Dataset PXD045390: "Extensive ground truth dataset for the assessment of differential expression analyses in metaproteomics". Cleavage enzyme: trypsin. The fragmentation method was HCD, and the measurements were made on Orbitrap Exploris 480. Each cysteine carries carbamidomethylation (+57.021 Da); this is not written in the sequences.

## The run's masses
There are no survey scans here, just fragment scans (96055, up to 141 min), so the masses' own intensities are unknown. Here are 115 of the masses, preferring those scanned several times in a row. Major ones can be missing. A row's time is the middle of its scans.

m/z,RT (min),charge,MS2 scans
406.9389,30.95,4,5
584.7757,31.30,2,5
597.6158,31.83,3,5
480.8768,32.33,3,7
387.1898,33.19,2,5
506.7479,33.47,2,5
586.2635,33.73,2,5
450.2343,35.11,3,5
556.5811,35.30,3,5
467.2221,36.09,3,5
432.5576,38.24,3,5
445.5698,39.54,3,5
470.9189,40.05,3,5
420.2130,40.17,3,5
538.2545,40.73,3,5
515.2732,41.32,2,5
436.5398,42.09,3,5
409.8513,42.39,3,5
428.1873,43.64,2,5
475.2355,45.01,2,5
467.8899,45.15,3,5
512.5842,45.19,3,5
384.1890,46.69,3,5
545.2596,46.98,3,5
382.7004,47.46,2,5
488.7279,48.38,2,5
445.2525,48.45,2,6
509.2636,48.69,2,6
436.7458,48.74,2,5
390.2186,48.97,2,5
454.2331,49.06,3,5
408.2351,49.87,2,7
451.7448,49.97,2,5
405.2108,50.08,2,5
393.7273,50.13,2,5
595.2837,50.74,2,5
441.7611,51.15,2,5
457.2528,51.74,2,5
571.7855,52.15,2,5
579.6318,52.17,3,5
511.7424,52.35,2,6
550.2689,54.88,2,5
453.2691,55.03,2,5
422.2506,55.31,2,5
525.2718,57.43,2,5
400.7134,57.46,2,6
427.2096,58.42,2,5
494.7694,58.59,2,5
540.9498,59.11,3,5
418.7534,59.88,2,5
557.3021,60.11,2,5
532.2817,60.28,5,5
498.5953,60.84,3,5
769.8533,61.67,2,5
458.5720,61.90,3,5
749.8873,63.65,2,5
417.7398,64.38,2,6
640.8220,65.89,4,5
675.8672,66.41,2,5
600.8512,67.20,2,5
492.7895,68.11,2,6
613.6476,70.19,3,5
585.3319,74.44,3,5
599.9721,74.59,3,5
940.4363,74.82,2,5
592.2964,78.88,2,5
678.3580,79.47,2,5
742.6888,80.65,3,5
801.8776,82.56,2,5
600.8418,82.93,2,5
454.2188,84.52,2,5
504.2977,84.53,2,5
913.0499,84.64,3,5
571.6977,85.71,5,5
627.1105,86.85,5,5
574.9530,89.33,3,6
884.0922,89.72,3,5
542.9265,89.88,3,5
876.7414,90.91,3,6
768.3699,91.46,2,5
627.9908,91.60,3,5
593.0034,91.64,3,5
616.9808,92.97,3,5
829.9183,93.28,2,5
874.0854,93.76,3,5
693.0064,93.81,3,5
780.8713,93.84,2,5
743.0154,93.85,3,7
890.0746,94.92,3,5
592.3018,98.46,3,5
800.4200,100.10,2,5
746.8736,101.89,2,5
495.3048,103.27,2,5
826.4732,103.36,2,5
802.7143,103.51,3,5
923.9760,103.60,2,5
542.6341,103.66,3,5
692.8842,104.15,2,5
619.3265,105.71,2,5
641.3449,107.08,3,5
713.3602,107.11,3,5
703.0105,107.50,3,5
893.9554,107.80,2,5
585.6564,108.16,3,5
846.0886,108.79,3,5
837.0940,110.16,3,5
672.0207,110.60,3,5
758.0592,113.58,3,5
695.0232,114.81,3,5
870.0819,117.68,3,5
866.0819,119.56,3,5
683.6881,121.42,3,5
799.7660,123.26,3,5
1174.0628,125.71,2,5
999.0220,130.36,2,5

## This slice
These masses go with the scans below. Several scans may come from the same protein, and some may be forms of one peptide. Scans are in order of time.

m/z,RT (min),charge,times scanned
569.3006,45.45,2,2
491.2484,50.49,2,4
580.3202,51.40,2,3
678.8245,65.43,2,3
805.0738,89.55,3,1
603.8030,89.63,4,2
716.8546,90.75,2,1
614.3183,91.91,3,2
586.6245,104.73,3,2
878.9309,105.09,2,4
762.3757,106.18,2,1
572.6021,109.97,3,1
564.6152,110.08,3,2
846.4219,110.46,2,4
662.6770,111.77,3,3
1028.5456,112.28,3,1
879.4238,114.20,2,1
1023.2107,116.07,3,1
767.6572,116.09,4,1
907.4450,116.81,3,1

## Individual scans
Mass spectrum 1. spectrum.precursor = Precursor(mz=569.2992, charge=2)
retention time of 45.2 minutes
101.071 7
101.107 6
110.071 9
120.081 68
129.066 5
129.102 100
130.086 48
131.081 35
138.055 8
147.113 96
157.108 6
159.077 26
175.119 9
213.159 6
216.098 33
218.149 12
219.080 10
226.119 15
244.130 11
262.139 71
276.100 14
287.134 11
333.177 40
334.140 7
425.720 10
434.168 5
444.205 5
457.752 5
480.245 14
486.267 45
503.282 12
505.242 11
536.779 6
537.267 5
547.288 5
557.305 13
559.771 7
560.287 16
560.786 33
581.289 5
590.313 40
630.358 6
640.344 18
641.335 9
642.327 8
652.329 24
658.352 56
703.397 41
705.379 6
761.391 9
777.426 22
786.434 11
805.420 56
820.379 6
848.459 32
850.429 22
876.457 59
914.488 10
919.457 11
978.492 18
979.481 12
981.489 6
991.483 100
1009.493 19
Peak labels: [(147.113, "y1"), (262.139, "y2"), (333.177, "y3"), (480.245, "y4"), (581.289, "y5"), (652.329, "y6"), (981.489, "y9"), (486.267, "b4"), (557.305, "b5"), (658.352, "b6"), (805.420, "b7"), (876.457, "b8"), (991.483, "b9"), (129.102, "y1-H2O"), (130.086, "y1-NH3"), (244.130, "y2-H2O"), (640.344, "b6-H2O"), (630.358, "a6"), (777.426, "a7"), (848.459, "a8"), (560.287, "precursor-H2O++"), (560.786, "precursor-NH3++"), (334.140, "internal-FAD"), (101.107, "imm. K"), (120.081, "imm. F")]
Peptide: RLTDATFADK
ID confidence: very strong, 99%
Source protein: Acetylornithine aminotransferase (gabT2, Q1MLW0, Rhizobium johnstonii)

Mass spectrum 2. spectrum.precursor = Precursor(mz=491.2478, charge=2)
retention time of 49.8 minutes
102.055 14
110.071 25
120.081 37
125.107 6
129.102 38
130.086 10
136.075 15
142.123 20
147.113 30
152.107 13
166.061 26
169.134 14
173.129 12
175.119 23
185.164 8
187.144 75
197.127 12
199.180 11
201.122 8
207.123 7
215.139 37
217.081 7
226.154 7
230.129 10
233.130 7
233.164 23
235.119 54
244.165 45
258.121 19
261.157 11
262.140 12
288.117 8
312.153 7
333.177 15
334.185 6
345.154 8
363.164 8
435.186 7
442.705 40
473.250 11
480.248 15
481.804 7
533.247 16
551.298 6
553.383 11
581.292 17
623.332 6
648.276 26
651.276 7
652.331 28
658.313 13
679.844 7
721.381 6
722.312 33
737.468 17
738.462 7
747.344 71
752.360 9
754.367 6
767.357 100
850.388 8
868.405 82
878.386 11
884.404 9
Compared with scan 1, this peptide measures about 156.10 Da lighter. Recurring here: scan 1's y1, y2, y3, y4, y5 and y6.
Peak labels: [(147.113, "y1"), (262.140, "y2"), (333.177, "y3"), (480.248, "y4"), (581.292, "y5"), (652.331, "y6"), (767.357, "y7"), (868.405, "y8"), (215.139, "b2"), (129.102, "y1-H2O"), (130.086, "y1-NH3"), (850.388, "y8-H2O"), (197.127, "b2-H2O"), (312.153, "b3-H2O"), (187.144, "a2"), (288.117, "internal-TDA"), (435.186, "internal-DATF"), (120.081, "imm. F")]
Peptide: LTDATFADK
ID confidence: very strong, 99%
Source protein: Acetylornithine aminotransferase (gabT2, Q1MLW0, Rhizobium johnstonii)

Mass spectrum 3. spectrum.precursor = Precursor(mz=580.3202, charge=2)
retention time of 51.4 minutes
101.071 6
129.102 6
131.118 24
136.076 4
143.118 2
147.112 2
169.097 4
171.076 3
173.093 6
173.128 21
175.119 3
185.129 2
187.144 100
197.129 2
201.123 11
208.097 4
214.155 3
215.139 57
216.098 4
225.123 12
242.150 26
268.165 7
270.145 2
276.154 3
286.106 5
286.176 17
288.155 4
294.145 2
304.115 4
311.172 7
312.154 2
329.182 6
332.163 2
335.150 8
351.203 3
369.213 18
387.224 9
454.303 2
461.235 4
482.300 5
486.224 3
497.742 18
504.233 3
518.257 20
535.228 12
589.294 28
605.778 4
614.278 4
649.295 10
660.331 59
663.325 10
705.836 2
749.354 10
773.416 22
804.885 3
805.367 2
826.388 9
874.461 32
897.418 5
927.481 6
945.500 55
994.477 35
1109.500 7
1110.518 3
Peak labels: [(147.112, "y1"), (276.154, "y2"), (461.235, "y4"), (518.257, "y5"), (589.294, "y6"), (660.331, "y7"), (773.416, "y8"), (874.461, "y9"), (945.500, "y10"), (215.139, "b2"), (286.176, "b3"), (387.224, "b4"), (129.102, "y1-H2O"), (927.481, "y10-H2O"), (197.129, "b2-H2O"), (268.165, "b3-H2O"), (369.213, "b4-H2O"), (482.300, "b5-H2O"), (187.144, "a2"), (173.093, "internal-AT"), (185.129, "internal-LA"), (101.071, "imm. Q")]
Peptide: TLATIAAGGQEK
ID confidence: very strong, 99%
Source protein: Acetylornithine aminotransferase (gabT2, Q1MLW0, Rhizobium johnstonii)
Likely interfering peptide: IQSISTDPAYKAECR, charge 3, m/z 580.29; its peaks: y1 175.119, b2 242.150, b3 329.182, y2 335.150, y4 535.228, y5 663.325, y6 826.388, y7 897.418, y8 994.477, y9 1109.500

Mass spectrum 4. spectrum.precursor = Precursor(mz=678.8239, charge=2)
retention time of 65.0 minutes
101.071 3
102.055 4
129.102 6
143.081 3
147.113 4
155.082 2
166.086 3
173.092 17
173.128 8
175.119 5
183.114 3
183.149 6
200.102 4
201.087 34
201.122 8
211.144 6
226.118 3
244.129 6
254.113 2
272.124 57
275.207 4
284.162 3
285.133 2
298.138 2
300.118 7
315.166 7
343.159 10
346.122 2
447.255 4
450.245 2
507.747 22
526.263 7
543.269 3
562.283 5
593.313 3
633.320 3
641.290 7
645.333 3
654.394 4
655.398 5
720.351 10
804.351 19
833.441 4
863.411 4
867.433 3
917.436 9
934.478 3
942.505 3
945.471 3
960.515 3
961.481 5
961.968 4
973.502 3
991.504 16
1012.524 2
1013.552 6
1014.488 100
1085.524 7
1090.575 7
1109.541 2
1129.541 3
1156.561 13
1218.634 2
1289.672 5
Peak labels: [(175.119, "y1"), (526.263, "y4"), (641.290, "y5"), (804.351, "y6"), (917.436, "y7"), (1014.488, "y8"), (507.747, "y8++"), (1085.524, "y9"), (543.269, "y9++"), (1156.561, "y10"), (201.087, "b2"), (272.124, "b3"), (343.159, "b4"), (254.113, "b3-H2O"), (173.092, "a2"), (244.129, "a3"), (315.166, "a4"), (143.081, "internal-AA"), (183.149, "internal-PL-CO"), (211.144, "internal-PL"), (102.055, "imm. E")]
Peptide: AEAAPLYDTYSR
ID confidence: very strong, 99%
Source protein: Acetylornithine aminotransferase (gabT2, Q1MLW0, Rhizobium johnstonii)

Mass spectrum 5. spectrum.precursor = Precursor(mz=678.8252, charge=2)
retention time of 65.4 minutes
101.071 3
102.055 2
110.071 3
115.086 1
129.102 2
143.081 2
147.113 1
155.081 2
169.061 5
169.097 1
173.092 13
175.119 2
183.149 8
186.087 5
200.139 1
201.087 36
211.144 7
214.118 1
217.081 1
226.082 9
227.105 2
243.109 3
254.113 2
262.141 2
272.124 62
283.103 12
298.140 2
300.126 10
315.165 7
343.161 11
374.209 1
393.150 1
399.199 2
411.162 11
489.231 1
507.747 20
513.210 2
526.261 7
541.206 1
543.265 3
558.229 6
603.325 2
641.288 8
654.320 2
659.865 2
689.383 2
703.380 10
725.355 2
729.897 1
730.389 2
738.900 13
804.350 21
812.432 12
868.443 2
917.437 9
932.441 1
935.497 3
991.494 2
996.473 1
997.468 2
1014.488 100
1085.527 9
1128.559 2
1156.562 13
The same precursor as scan 4 and at about the same time. Recurring here: that scan's y5, y6, y7, y8, y8++, y9, y9++ and y10.
Peak labels: [(175.119, "y1"), (526.261, "y4"), (641.288, "y5"), (804.350, "y6"), (917.437, "y7"), (1014.488, "y8"), (507.747, "y8++"), (1085.527, "y9"), (543.265, "y9++"), (1156.562, "y10"), (201.087, "b2"), (272.124, "b3"), (343.161, "b4"), (932.441, "b9"), (996.473, "y8-H2O"), (997.468, "y8-NH3"), (254.113, "b3-H2O"), (173.092, "a2"), (315.165, "a4"), (115.086, "internal-AA-CO"), (143.081, "internal-AA"), (169.097, "internal-AP"), (183.149, "internal-PL-CO"), (211.144, "internal-PL"), (217.081, "internal-DT"), (374.209, "internal-PLY"), (489.231, "internal-PLYD"), (102.055, "imm. E")]
Peptide: AEAAPLYDTYSR
ID confidence: very strong, 99%
Source protein: Acetylornithine aminotransferase (gabT2, Q1MLW0, Rhizobium johnstonii)

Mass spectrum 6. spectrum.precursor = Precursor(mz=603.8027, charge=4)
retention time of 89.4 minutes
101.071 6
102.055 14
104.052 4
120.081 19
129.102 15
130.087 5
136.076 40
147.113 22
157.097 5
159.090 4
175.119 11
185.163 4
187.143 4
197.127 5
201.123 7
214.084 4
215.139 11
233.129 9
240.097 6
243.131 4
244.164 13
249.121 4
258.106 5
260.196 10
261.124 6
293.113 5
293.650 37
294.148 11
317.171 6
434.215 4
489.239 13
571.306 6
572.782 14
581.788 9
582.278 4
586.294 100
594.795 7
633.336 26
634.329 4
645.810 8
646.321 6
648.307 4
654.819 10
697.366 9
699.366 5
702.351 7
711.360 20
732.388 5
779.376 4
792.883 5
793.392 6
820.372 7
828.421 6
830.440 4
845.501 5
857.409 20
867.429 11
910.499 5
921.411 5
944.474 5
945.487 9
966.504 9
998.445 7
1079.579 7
Peak labels: [(175.119, "y1"), (489.239, "y4"), (586.294, "y5"), (293.650, "y5++"), (828.421, "y7"), (258.106, "b2"), (857.409, "b7"), (654.819, "b11++"), (711.360, "b12++"), (792.883, "b13++"), (240.097, "b2-H2O"), (645.810, "b11-H2O++"), (702.351, "b12-H2O++"), (102.055, "a1"), (201.123, "internal-LS"), (215.139, "internal-EI-CO"), (243.131, "internal-EI"), (293.113, "internal-YE"), (101.071, "imm. Q"), (136.076, "imm. Y"), (159.090, "imm. W")]
Peptide: EQADKVWHLSNIYEIPGQER
ID confidence: strong, 90%
Source protein: Acetylornithine aminotransferase (gabT2, Q1MLW0, Rhizobium johnstonii)
Likely interfering peptide: AVRPADQEVLVPVFDR, charge 3, m/z 604.33; its peaks: y5 633.336, b8 867.429, b9 966.504, b10 1079.579

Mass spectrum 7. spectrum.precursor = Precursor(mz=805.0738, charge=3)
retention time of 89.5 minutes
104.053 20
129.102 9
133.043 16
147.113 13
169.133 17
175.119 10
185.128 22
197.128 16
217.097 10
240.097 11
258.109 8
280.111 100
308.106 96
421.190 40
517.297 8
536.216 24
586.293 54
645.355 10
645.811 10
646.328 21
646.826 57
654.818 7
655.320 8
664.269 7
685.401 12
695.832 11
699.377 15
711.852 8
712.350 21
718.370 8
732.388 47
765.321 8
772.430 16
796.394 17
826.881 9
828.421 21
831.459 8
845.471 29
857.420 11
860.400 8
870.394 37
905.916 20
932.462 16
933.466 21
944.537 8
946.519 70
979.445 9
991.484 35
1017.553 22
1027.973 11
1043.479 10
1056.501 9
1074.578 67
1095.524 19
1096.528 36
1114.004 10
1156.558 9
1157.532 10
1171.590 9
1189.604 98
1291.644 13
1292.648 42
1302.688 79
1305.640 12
Peak labels: [(175.119, "y1"), (586.293, "y5"), (699.377, "y6"), (828.421, "y7"), (991.484, "y8"), (1305.640, "y11"), (258.109, "b2"), (857.420, "b7"), (654.818, "b11++"), (240.097, "b2-H2O"), (645.811, "b11-H2O++"), (655.320, "b11++ isotope")]
Peptide: EQADKVWHLSNIYEIPGQER at M+1
ID confidence: strong, 90%
Source protein: Acetylornithine aminotransferase (gabT2, Q1MLW0, Rhizobium johnstonii)

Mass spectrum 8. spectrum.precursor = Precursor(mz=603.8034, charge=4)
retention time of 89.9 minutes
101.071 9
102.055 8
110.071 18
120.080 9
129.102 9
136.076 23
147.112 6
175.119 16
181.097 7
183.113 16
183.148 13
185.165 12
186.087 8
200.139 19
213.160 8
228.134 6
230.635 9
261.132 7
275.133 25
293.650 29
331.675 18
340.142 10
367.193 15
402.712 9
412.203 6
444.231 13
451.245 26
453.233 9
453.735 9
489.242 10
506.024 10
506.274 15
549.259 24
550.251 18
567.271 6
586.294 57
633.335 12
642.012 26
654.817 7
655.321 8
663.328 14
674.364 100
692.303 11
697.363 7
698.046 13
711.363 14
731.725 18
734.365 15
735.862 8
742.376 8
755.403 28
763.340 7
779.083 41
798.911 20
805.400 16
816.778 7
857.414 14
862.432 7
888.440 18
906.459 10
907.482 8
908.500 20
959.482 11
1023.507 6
The same precursor as scan 6 and at about the same time. Recurring here: scan 6's b7, b11++, b12++, y1, y4, y5 and y5++.
Peak labels: [(175.119, "y1"), (489.242, "y4"), (586.294, "y5"), (293.650, "y5++"), (857.414, "b7"), (654.817, "b11++"), (711.363, "b12++"), (862.432, "y14-H2O++"), (102.055, "a1"), (101.071, "imm. Q"), (110.071, "imm. H"), (136.076, "imm. Y"), (655.321, "b11++ isotope")]
Peptide: EQADKVWHLSNIYEIPGQER
ID confidence: strong, 90%
Source protein: Acetylornithine aminotransferase (gabT2, Q1MLW0, Rhizobium johnstonii)

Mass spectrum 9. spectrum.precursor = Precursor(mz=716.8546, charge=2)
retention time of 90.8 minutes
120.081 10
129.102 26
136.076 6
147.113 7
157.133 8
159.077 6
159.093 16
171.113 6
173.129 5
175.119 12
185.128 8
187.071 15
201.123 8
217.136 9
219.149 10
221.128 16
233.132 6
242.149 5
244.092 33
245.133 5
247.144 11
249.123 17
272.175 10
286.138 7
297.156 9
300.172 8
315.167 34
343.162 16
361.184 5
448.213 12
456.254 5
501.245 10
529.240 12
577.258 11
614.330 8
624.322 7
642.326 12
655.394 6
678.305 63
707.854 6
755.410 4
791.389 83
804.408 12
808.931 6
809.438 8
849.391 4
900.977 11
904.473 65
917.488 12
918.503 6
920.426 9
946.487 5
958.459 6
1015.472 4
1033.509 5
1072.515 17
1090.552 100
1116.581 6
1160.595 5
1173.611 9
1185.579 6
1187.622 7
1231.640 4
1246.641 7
Peak labels: [(175.119, "y1"), (361.184, "y3"), (448.213, "y4"), (577.258, "y5"), (678.305, "y6"), (791.389, "y7"), (904.473, "y8"), (1090.552, "y9"), (1246.641, "y11"), (187.071, "b2"), (244.092, "b3"), (343.162, "b4"), (529.240, "b5"), (642.326, "b6"), (755.410, "b7"), (159.077, "a2"), (315.167, "a4"), (501.245, "a5"), (614.330, "a6"), (707.854, "precursor-H2O++"), (272.175, "internal-WL-CO"), (286.138, "internal-EGV"), (300.172, "internal-WL"), (159.093, "imm. W")]
Peptide: GEGVWLITESGER
ID confidence: very strong, 99%
Source protein: Acetylornithine aminotransferase (gabT2, Q1MLW0, Rhizobium johnstonii)

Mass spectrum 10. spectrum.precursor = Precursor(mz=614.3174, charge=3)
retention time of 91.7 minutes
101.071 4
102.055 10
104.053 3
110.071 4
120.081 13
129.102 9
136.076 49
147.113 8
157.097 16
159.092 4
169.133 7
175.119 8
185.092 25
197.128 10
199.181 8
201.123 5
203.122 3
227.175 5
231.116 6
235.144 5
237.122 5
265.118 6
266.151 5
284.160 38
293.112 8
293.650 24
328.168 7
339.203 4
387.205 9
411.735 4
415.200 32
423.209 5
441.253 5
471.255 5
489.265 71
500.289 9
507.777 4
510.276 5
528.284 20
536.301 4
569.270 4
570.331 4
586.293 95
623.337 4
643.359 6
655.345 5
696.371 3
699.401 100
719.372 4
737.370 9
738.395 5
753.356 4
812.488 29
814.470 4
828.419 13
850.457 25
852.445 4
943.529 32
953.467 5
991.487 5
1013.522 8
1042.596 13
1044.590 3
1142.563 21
Compared with scan 6, this peptide measures about 571.25 Da lighter. Recurring here: scan 6's y1, y5, y5++ and y7.
Peak labels: [(175.119, "y1"), (586.293, "y5"), (293.650, "y5++"), (828.419, "y7"), (991.487, "y8"), (423.209, "b3"), (536.301, "b4"), (623.337, "b5"), (737.370, "b6"), (850.457, "b7"), (1013.522, "b8"), (1142.563, "b9"), (415.200, "y3-NH3"), (569.270, "y5-NH3"), (719.372, "b6-H2O"), (696.371, "b12-H2O++"), (101.071, "imm. Q"), (102.055, "imm. E"), (110.071, "imm. H"), (136.076, "imm. Y"), (159.092, "imm. W")]
Peptide: VWHLSNIYEIPGQER
ID confidence: very strong, 99%
Source protein: Acetylornithine aminotransferase (gabT2, Q1MLW0, Rhizobium johnstonii)

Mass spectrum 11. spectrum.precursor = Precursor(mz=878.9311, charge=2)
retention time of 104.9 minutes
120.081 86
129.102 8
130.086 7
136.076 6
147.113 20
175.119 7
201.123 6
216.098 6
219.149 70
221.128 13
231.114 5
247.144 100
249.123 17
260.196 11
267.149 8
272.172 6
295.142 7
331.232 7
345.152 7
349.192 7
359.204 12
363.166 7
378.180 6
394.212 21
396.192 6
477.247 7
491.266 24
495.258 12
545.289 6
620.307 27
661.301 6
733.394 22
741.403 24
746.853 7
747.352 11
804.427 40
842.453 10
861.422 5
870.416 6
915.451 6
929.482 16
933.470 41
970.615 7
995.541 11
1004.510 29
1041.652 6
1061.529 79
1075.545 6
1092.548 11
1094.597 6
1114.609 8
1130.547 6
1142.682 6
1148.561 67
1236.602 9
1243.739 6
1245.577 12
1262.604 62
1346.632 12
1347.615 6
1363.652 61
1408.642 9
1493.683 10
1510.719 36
Peak labels: [(147.113, "y1"), (260.196, "y2"), (331.232, "y3"), (491.266, "y4"), (620.307, "y5"), (733.394, "y6"), (804.427, "y7"), (933.470, "y8"), (1004.510, "y9"), (1061.529, "y10"), (1148.561, "y11"), (1262.604, "y12"), (1363.652, "y13"), (1510.719, "y14"), (247.144, "b2"), (394.212, "b3"), (495.258, "b4"), (129.102, "y1-H2O"), (130.086, "y1-NH3"), (915.451, "y8-H2O"), (1130.547, "y11-H2O"), (1245.577, "y12-NH3"), (1346.632, "y13-NH3"), (1493.683, "y14-NH3"), (746.853, "y14-H2O++"), (747.352, "y14-NH3++"), (477.247, "b4-H2O"), (219.149, "a2"), (870.416, "precursor-NH3++"), (216.098, "internal-TN"), (221.128, "internal-FT-CO"), (231.114, "internal-FT-H2O"), (249.123, "internal-FT"), (267.149, "internal-FF-CO"), (295.142, "internal-FF"), (363.166, "internal-FTN"), (378.180, "internal-FFT-H2O"), (396.192, "internal-FFT"), (120.081, "imm. F")]
Peptide: VFFTNSGAEALECAIK
ID confidence: very strong, 99%
Source protein: Acetylornithine aminotransferase (gabT2, Q1MLW0, Rhizobium johnstonii)

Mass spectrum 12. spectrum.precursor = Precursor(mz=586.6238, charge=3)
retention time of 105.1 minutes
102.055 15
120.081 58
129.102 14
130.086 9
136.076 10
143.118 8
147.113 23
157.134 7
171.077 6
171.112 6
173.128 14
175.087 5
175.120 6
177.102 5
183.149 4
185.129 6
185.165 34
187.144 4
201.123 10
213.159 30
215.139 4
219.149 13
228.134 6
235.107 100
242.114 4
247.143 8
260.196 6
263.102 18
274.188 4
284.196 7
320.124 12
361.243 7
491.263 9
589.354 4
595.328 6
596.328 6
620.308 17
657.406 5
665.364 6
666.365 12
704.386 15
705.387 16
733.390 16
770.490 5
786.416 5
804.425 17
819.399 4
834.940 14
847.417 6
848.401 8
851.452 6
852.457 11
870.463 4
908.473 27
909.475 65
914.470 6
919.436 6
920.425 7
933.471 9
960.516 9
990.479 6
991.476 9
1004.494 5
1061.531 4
Peak labels: [(147.113, "y1"), (260.196, "y2"), (491.263, "y4"), (620.308, "y5"), (733.390, "y6"), (804.425, "y7"), (933.471, "y8"), (1004.494, "y9"), (1061.531, "y10"), (247.143, "b2"), (129.102, "y1-H2O"), (130.086, "y1-NH3"), (786.416, "y7-H2O"), (219.149, "a2"), (102.055, "imm. E"), (120.081, "imm. F")]
Peptide: VFFTNSGAEALECAIK at M+1
ID confidence: strong, 95%
Source protein: Acetylornithine aminotransferase (gabT2, Q1MLW0, Rhizobium johnstonii)

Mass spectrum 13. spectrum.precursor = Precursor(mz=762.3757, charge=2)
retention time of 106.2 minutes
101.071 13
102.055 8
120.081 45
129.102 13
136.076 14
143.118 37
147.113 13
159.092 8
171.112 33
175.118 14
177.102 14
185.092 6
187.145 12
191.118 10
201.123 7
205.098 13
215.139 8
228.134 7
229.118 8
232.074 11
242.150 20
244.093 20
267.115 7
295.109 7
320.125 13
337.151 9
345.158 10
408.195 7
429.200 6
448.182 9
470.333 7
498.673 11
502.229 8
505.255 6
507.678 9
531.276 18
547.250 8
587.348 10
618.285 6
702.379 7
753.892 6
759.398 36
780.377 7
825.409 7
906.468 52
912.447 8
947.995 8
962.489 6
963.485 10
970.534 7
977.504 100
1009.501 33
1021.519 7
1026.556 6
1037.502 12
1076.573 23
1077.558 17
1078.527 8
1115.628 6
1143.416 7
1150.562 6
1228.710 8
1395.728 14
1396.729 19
Peak labels: [(175.118, "y1"), (587.348, "y5"), (702.379, "y6"), (759.398, "y7"), (906.468, "y8"), (977.504, "y9"), (1076.573, "y10"), (205.098, "b2"), (320.125, "b3"), (448.182, "b4"), (547.250, "b5"), (618.285, "b6"), (177.102, "a2"), (429.200, "internal-DIEA"), (101.071, "imm. Q"), (102.055, "imm. E"), (120.081, "imm. F")]
Peptide: GFDQVAFGDIEAVR
ID confidence: very strong, 99%
Source protein: Acetylornithine aminotransferase (gabT2, Q1MLW0, Rhizobium johnstonii)

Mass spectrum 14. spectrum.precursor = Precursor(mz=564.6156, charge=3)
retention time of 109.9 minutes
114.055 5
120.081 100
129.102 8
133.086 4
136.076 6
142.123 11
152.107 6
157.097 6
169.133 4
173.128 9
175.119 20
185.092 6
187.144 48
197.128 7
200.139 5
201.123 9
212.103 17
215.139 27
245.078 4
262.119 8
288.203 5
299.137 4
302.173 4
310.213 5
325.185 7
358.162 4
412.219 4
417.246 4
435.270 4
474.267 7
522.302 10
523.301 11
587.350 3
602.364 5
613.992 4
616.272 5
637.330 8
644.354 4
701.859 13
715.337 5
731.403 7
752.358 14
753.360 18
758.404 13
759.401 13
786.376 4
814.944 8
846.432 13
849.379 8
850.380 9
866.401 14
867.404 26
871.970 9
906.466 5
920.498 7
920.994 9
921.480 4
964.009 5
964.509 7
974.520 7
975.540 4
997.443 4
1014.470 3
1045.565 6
Against scan 13, the neutral mass is about 168.09 Da heavier. Recurring here: that scan's y1, y5, y7 and y8. Moved by the same mass: that scan's b4 to 616.272 (b6 here), b5 to 715.337 (b7 here), b6 to 786.376 (b8 here).
Peak labels: [(175.119, "y1"), (474.267, "y4"), (587.350, "y5"), (759.401, "y7"), (906.466, "y8"), (616.272, "b6"), (715.337, "b7"), (786.376, "b8"), (358.162, "internal-DIE"), (120.081, "imm. F")]
Peptide: APGFDQVAFGDIEAVR
ID confidence: strong, 90%
Source protein: Acetylornithine aminotransferase (gabT2, Q1MLW0, Rhizobium johnstonii)
Likely interfering peptide: LTISPNLLDELAKDEGKLER, charge 4, m/z 564.31; its peaks: b2 215.139, y3 417.246, y5 602.364, y6 731.403, y7 846.432, y8 974.520, y9 1045.565

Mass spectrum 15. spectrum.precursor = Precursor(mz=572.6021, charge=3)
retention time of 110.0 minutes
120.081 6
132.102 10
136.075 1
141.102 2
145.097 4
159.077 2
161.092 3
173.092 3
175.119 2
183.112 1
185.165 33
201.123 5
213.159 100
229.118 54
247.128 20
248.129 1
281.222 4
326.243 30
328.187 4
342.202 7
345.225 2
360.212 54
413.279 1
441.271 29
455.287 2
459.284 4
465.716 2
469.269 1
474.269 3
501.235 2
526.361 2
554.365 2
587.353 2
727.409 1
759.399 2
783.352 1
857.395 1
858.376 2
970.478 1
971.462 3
Peak labels: [(175.119, "y1"), (345.225, "y3"), (474.269, "y4"), (587.353, "y5"), (783.352, "y7"), (465.716, "y8++"), (501.235, "y9++"), (141.102, "a2"), (120.081, "imm. F")]
Peptide: APGFDQVAFGDIEAVR plus an aluminium ion in place of three protons (+23.958 Da), site not determined
ID confidence: weak, 40%
Source protein: Acetylornithine aminotransferase (gabT2, Q1MLW0, Rhizobium johnstonii), if the peptide is right

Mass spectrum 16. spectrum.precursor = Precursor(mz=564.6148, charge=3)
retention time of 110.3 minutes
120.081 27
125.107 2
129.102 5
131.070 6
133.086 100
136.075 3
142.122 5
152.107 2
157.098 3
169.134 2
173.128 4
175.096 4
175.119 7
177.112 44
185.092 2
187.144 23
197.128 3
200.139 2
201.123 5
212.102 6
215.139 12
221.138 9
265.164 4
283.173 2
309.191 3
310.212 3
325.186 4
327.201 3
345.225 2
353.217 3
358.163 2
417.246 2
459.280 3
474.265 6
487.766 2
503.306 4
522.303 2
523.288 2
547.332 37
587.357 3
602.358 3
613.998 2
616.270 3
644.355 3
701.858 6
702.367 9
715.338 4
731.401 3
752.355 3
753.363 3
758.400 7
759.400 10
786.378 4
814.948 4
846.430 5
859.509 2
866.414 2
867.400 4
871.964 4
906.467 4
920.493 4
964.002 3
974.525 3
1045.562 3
The same precursor as scan 14 and at about the same time. Recurring here: scan 14's b6, b7, b8, y1, y4, y5, y7 and y8.
Peak labels: [(175.119, "y1"), (345.225, "y3"), (474.265, "y4"), (587.357, "y5"), (759.400, "y7"), (906.467, "y8"), (616.270, "b6"), (715.338, "b7"), (786.378, "b8"), (753.363, "y14-H2O++"), (120.081, "imm. F")]
Peptide: APGFDQVAFGDIEAVR
ID confidence: very strong, 99%
Source protein: Acetylornithine aminotransferase (gabT2, Q1MLW0, Rhizobium johnstonii)
Likely interfering peptide: LTISPNLLDELAKDEGKLER, charge 4, m/z 564.31; its peaks: b2 215.139, y3 417.246, y5 602.358, y6 731.401, y7 846.430, y8 974.525, y9 1045.562

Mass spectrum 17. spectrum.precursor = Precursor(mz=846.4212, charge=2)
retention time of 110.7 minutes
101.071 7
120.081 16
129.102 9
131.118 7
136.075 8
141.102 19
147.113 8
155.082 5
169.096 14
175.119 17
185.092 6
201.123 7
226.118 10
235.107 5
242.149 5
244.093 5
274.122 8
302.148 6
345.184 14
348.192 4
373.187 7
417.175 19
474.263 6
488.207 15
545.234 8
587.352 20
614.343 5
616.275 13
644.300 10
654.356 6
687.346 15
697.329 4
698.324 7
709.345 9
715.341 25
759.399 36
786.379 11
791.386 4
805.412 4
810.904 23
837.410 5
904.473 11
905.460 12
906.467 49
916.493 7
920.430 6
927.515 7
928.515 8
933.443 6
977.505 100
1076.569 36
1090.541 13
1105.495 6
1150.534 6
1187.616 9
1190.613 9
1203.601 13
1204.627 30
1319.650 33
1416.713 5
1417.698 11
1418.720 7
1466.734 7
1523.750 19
Same neutral mass as scan 14, at another charge. The peaks in common include scan 14's b6, b7, b8, y1, y4, y5, y7 and y8.
Peak labels: [(175.119, "y1"), (474.263, "y4"), (587.352, "y5"), (759.399, "y7"), (906.467, "y8"), (977.505, "y9"), (1076.569, "y10"), (1204.627, "y11"), (1319.650, "y12"), (1466.734, "y13"), (1523.750, "y14"), (810.904, "y15++"), (169.096, "b2"), (226.118, "b3"), (373.187, "b4"), (488.207, "b5"), (616.275, "b6"), (715.341, "b7"), (786.379, "b8"), (933.443, "b9"), (1105.495, "b11"), (1187.616, "y11-NH3"), (697.329, "b7-H2O"), (141.102, "a2"), (687.346, "a7"), (837.410, "precursor-H2O++"), (155.082, "internal-PG"), (244.093, "internal-DQ"), (302.148, "internal-PGF"), (417.175, "internal-PGFD"), (545.234, "internal-PGFDQ"), (644.300, "internal-PGFDQV"), (101.071, "imm. Q"), (120.081, "imm. F")]
Peptide: APGFDQVAFGDIEAVR
ID confidence: very strong, 99%
Source protein: Acetylornithine aminotransferase (gabT2, Q1MLW0, Rhizobium johnstonii)

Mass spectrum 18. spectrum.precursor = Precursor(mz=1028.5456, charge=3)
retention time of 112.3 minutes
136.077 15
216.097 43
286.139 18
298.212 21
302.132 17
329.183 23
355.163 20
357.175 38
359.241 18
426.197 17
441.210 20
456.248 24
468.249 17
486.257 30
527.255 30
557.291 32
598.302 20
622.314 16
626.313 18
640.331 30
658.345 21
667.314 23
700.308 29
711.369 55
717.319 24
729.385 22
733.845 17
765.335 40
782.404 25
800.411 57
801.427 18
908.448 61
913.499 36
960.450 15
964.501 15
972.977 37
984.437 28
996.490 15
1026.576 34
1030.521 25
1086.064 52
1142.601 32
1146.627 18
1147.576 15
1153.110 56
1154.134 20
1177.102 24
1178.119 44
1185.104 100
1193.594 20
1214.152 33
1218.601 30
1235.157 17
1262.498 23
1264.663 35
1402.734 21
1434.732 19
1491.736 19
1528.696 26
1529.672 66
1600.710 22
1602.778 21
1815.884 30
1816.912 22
Peak labels: [(441.210, "y3"), (667.314, "y5"), (1434.732, "y13"), (1491.736, "y14"), (1815.884, "y17"), (908.448, "y17++"), (972.977, "y18++"), (1086.064, "y20++"), (1142.601, "y21++"), (1178.119, "y22++"), (486.257, "b5"), (557.291, "b6"), (658.345, "b7"), (729.385, "b8"), (800.411, "b9"), (913.499, "b10"), (1026.576, "b11"), (1602.778, "y15-NH3"), (468.249, "b5-H2O"), (640.331, "b7-H2O"), (711.369, "b8-H2O"), (782.404, "b9-H2O"), (298.212, "internal-AIL"), (302.132, "internal-TEA")]
Peptide: AAITEATAAILIEPVQGEGGVRPATPEFM[+15.9949]K
ID confidence: strong, 90%
Source protein: Acetylornithine aminotransferase (gabT2, Q1MLW0, Rhizobium johnstonii)

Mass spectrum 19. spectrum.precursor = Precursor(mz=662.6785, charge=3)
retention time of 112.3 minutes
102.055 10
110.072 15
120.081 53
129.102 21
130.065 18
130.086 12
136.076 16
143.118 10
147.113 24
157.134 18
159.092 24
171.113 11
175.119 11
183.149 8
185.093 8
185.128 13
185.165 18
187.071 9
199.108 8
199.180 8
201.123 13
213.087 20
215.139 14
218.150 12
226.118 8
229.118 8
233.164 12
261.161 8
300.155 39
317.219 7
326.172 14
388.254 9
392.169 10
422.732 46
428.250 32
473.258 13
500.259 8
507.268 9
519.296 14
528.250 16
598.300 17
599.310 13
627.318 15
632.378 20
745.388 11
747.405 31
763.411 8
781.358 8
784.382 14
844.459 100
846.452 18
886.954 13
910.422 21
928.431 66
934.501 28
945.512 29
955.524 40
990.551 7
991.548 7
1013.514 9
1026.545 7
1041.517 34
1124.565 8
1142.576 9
Peak labels: [(147.113, "y1"), (218.150, "y2"), (317.219, "y3"), (388.254, "y4"), (519.296, "y5"), (632.378, "y6"), (747.405, "y7"), (844.459, "y8"), (422.732, "y8++"), (945.512, "y9"), (473.258, "y9++"), (261.161, "b2"), (598.300, "b5"), (784.382, "b6"), (928.431, "b8"), (1041.517, "b9"), (1142.576, "b10"), (129.102, "y1-H2O"), (130.086, "y1-NH3"), (201.123, "y2-NH3"), (910.422, "b8-H2O"), (1124.565, "b10-H2O"), (233.164, "a2"), (143.118, "internal-GI-CO"), (171.113, "internal-GI"), (185.093, "internal-PD-CO"), (199.108, "internal-TP"), (213.087, "internal-PD"), (215.139, "internal-IT"), (229.118, "internal-DI"), (326.172, "internal-PDI"), (528.250, "internal-PDIMA"), (627.318, "internal-PDIMAV"), (102.055, "imm. E"), (110.072, "imm. H"), (120.081, "imm. F"), (159.092, "imm. W")]
Peptide: LFAHEWSGITPDIMAVAK
ID confidence: very strong, 99%
Source protein: Acetylornithine aminotransferase (gabT2, Q1MLW0, Rhizobium johnstonii)

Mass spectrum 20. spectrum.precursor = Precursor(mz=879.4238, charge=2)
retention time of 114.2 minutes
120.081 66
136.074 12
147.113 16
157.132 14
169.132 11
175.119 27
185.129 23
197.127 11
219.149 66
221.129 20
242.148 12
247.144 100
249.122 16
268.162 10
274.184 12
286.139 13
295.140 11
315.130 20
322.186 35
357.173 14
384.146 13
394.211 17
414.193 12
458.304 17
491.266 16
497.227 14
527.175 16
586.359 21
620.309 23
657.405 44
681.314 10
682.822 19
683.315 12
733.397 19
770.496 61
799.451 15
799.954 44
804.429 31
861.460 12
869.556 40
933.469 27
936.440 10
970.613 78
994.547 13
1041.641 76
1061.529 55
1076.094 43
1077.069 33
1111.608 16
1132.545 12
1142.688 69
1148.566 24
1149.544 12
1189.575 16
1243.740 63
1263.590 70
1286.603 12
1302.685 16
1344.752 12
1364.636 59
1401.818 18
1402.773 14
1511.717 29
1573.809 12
Against scan 11, the neutral mass is about 0.99 Da heavier. Recurring here: that scan's y1, y4, y5, y6, y7, y8, y10 and y11. Moved by the same mass: that scan's y12 to 1263.590, y13 to 1364.636, y14 to 1511.717.
Peak labels: [(147.113, "y1"), (491.266, "y4"), (620.309, "y5"), (733.397, "y6"), (804.429, "y7"), (933.469, "y8"), (1061.529, "y10"), (1148.566, "y11"), (1263.590, "y12"), (1364.636, "y13"), (682.822, "y13++"), (1511.717, "y14"), (247.144, "b2"), (394.211, "b3"), (219.149, "a2"), (120.081, "imm. F")]
Peptide: VFFTN[+0.9840]SGAEALECAIK
ID confidence: strong, 95%
Source protein: Acetylornithine aminotransferase (gabT2, Q1MLW0, Rhizobium johnstonii)

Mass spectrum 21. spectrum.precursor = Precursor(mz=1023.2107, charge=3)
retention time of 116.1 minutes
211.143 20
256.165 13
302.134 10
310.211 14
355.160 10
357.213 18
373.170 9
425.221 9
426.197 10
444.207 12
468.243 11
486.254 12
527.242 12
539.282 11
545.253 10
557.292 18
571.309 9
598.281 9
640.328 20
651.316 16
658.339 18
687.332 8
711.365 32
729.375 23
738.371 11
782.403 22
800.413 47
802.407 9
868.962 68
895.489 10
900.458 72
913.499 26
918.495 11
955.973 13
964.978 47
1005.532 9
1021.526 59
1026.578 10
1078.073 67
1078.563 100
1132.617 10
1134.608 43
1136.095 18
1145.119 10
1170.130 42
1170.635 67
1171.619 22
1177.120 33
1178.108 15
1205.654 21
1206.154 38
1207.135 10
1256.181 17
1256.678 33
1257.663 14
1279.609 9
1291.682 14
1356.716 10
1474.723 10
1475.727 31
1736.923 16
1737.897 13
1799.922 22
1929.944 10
Against scan 18, this peptide measures about 16.00 Da lighter. Recurring here: scan 18's b5, b6, b7, b8, b9, b10 and b11. Moved by the same mass, divided by the ion's charge: that scan's y5 to 651.316, y14 to 1475.727, y17++ to 900.458, y18++ to 964.978, y20++ to 1078.073.
Peak labels: [(425.221, "y3"), (651.316, "y5"), (1475.727, "y14"), (738.371, "y14++"), (802.407, "y15++"), (1799.922, "y17"), (900.458, "y17++"), (964.978, "y18++"), (1021.526, "y19++"), (1078.073, "y20++"), (1134.608, "y21++"), (1170.130, "y22++"), (1205.654, "y23++"), (1256.181, "y24++"), (1291.682, "y25++"), (256.165, "b3"), (357.213, "b4"), (486.254, "b5"), (557.292, "b6"), (658.339, "b7"), (729.375, "b8"), (800.413, "b9"), (913.499, "b10"), (1026.578, "b11"), (1257.663, "b26++"), (955.973, "y18-H2O++"), (468.243, "b5-H2O"), (539.282, "b6-H2O"), (640.328, "b7-H2O"), (711.365, "b8-H2O"), (782.403, "b9-H2O"), (895.489, "b10-H2O"), (302.134, "internal-TEA"), (373.170, "internal-EATA"), (1170.635, "y22++ isotope"), (1206.154, "y23++ isotope"), (1256.678, "y24++ isotope")]
Peptide: AAITEATAAILIEPVQGEGGVRPATPEFMK
ID confidence: very strong, 99%
Source protein: Acetylornithine aminotransferase (gabT2, Q1MLW0, Rhizobium johnstonii)

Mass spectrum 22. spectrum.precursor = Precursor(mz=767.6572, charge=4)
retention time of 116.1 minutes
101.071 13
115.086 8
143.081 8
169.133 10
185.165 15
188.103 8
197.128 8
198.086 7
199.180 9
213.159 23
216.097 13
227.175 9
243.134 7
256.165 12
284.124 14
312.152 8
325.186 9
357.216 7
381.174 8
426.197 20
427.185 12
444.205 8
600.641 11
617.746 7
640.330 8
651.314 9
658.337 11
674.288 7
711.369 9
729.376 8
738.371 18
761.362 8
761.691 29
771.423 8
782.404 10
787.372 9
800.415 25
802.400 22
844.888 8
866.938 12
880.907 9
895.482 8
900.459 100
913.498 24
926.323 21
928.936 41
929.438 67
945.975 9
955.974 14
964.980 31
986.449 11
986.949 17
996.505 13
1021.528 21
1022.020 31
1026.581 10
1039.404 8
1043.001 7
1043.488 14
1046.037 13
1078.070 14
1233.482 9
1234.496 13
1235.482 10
The same neutral mass as scan 21, in a different charge state and at about the same time. Shared peaks include scan 21's b11, y5, y14++, y15++, y17++, y18++, y19++ and y20++.
Peak labels: [(651.314, "y5"), (738.371, "y14++"), (802.400, "y15++"), (900.459, "y17++"), (600.641, "y17+++"), (964.980, "y18++"), (1021.528, "y19++"), (1078.070, "y20++"), (143.081, "b2"), (256.165, "b3"), (357.216, "b4"), (658.337, "b7"), (729.376, "b8"), (800.415, "b9"), (913.498, "b10"), (1026.581, "b11"), (955.974, "y18-H2O++"), (640.330, "b7-H2O"), (711.369, "b8-H2O"), (782.404, "b9-H2O"), (895.482, "b10-H2O"), (115.086, "a2"), (169.133, "internal-PV-CO"), (197.128, "internal-PV"), (199.180, "internal-IL-CO"), (227.175, "internal-IL"), (243.134, "internal-IE"), (325.186, "internal-PVQ"), (101.071, "imm. Q")]
Peptide: AAITEATAAILIEPVQGEGGVRPATPEFMK
ID confidence: strong, 90%
Source protein: Acetylornithine aminotransferase (gabT2, Q1MLW0, Rhizobium johnstonii)

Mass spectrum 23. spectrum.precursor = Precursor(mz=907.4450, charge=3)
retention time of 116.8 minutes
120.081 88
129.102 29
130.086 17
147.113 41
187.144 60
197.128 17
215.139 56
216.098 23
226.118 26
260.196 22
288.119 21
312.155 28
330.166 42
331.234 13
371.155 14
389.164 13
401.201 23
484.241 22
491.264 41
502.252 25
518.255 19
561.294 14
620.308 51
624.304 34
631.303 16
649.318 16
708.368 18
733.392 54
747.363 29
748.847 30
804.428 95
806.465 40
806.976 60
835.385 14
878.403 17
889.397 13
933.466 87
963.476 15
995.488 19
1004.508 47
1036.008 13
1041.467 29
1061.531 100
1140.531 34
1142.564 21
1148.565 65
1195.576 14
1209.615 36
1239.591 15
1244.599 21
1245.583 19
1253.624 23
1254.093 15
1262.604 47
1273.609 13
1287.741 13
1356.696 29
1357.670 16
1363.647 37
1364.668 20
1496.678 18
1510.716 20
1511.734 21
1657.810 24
Peak labels: [(147.113, "y1"), (260.196, "y2"), (331.234, "y3"), (491.264, "y4"), (620.308, "y5"), (733.392, "y6"), (804.428, "y7"), (933.466, "y8"), (1004.508, "y9"), (1061.531, "y10"), (1148.565, "y11"), (1262.604, "y12"), (1363.647, "y13"), (1510.716, "y14"), (1036.008, "y19++"), (1195.576, "y22++"), (215.139, "b2"), (330.166, "b3"), (401.201, "b4"), (502.252, "b5"), (649.318, "b6"), (835.385, "b8"), (963.476, "b9"), (1209.615, "b11"), (1356.696, "b12"), (129.102, "y1-H2O"), (130.086, "y1-NH3"), (1244.599, "y12-H2O"), (1245.583, "y12-NH3"), (197.128, "b2-H2O"), (312.155, "b3-H2O"), (484.241, "b5-H2O"), (631.303, "b6-H2O"), (187.144, "a2"), (216.098, "internal-TN"), (288.119, "internal-TDA"), (389.164, "internal-TDAT"), (120.081, "imm. F")]
Peptide: LTDATFADKVFFTNSGAEALECAIK at M+1
ID confidence: very strong, 99%
Source protein: Acetylornithine aminotransferase (gabT2, Q1MLW0, Rhizobium johnstonii)

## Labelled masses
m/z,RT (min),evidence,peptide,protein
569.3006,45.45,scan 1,RLTDATFADK,gabT2
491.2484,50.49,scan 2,LTDATFADK,gabT2
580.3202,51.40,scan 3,TLATIAAGGQEK,gabT2
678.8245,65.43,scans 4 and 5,AEAAPLYDTYSR,gabT2
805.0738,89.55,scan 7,EQADKVWHLSNIYEIPGQER at M+1,gabT2
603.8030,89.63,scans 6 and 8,EQADKVWHLSNIYEIPGQER,gabT2
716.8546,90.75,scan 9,GEGVWLITESGER,gabT2
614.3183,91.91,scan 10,VWHLSNIYEIPGQER,gabT2
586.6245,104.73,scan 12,VFFTNSGAEALECAIK at M+1,gabT2
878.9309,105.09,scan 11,VFFTNSGAEALECAIK,gabT2
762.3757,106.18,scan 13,GFDQVAFGDIEAVR,gabT2
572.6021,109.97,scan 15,APGFDQVAFGDIEAVR + an aluminium ion in place of three protons (+23.958 Da) (site open) (only a guess),"gabT2, if the peptide is right"
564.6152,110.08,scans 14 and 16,APGFDQVAFGDIEAVR,gabT2
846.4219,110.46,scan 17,APGFDQVAFGDIEAVR,gabT2
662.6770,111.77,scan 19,LFAHEWSGITPDIMAVAK,gabT2
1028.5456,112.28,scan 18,AAITEATAAILIEPVQGEGGVRPATPEFM[+15.9949]K,gabT2
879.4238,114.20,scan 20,VFFTN[+0.9840]SGAEALECAIK,gabT2
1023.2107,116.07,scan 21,AAITEATAAILIEPVQGEGGVRPATPEFMK,gabT2
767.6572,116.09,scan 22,AAITEATAAILIEPVQGEGGVRPATPEFMK,gabT2
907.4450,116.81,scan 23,LTDATFADKVFFTNSGAEALECAIK at M+1,gabT2

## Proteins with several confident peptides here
- Scans 1, 2, 3, 4, 5, 6, 7, 8, 9, 10, 11, 12, 13, 14, 16, 17, 18, 19, 20, 21, 22 and 23: 13 peptides of Acetylornithine aminotransferase (gabT2, Q1MLW0, Rhizobium johnstonii). These scans cover residues 12-23, 31-43, 69-88, 92-117, 145-156, 165-210 and 238-255 of its 409 residues. Scan 15 may belong here too.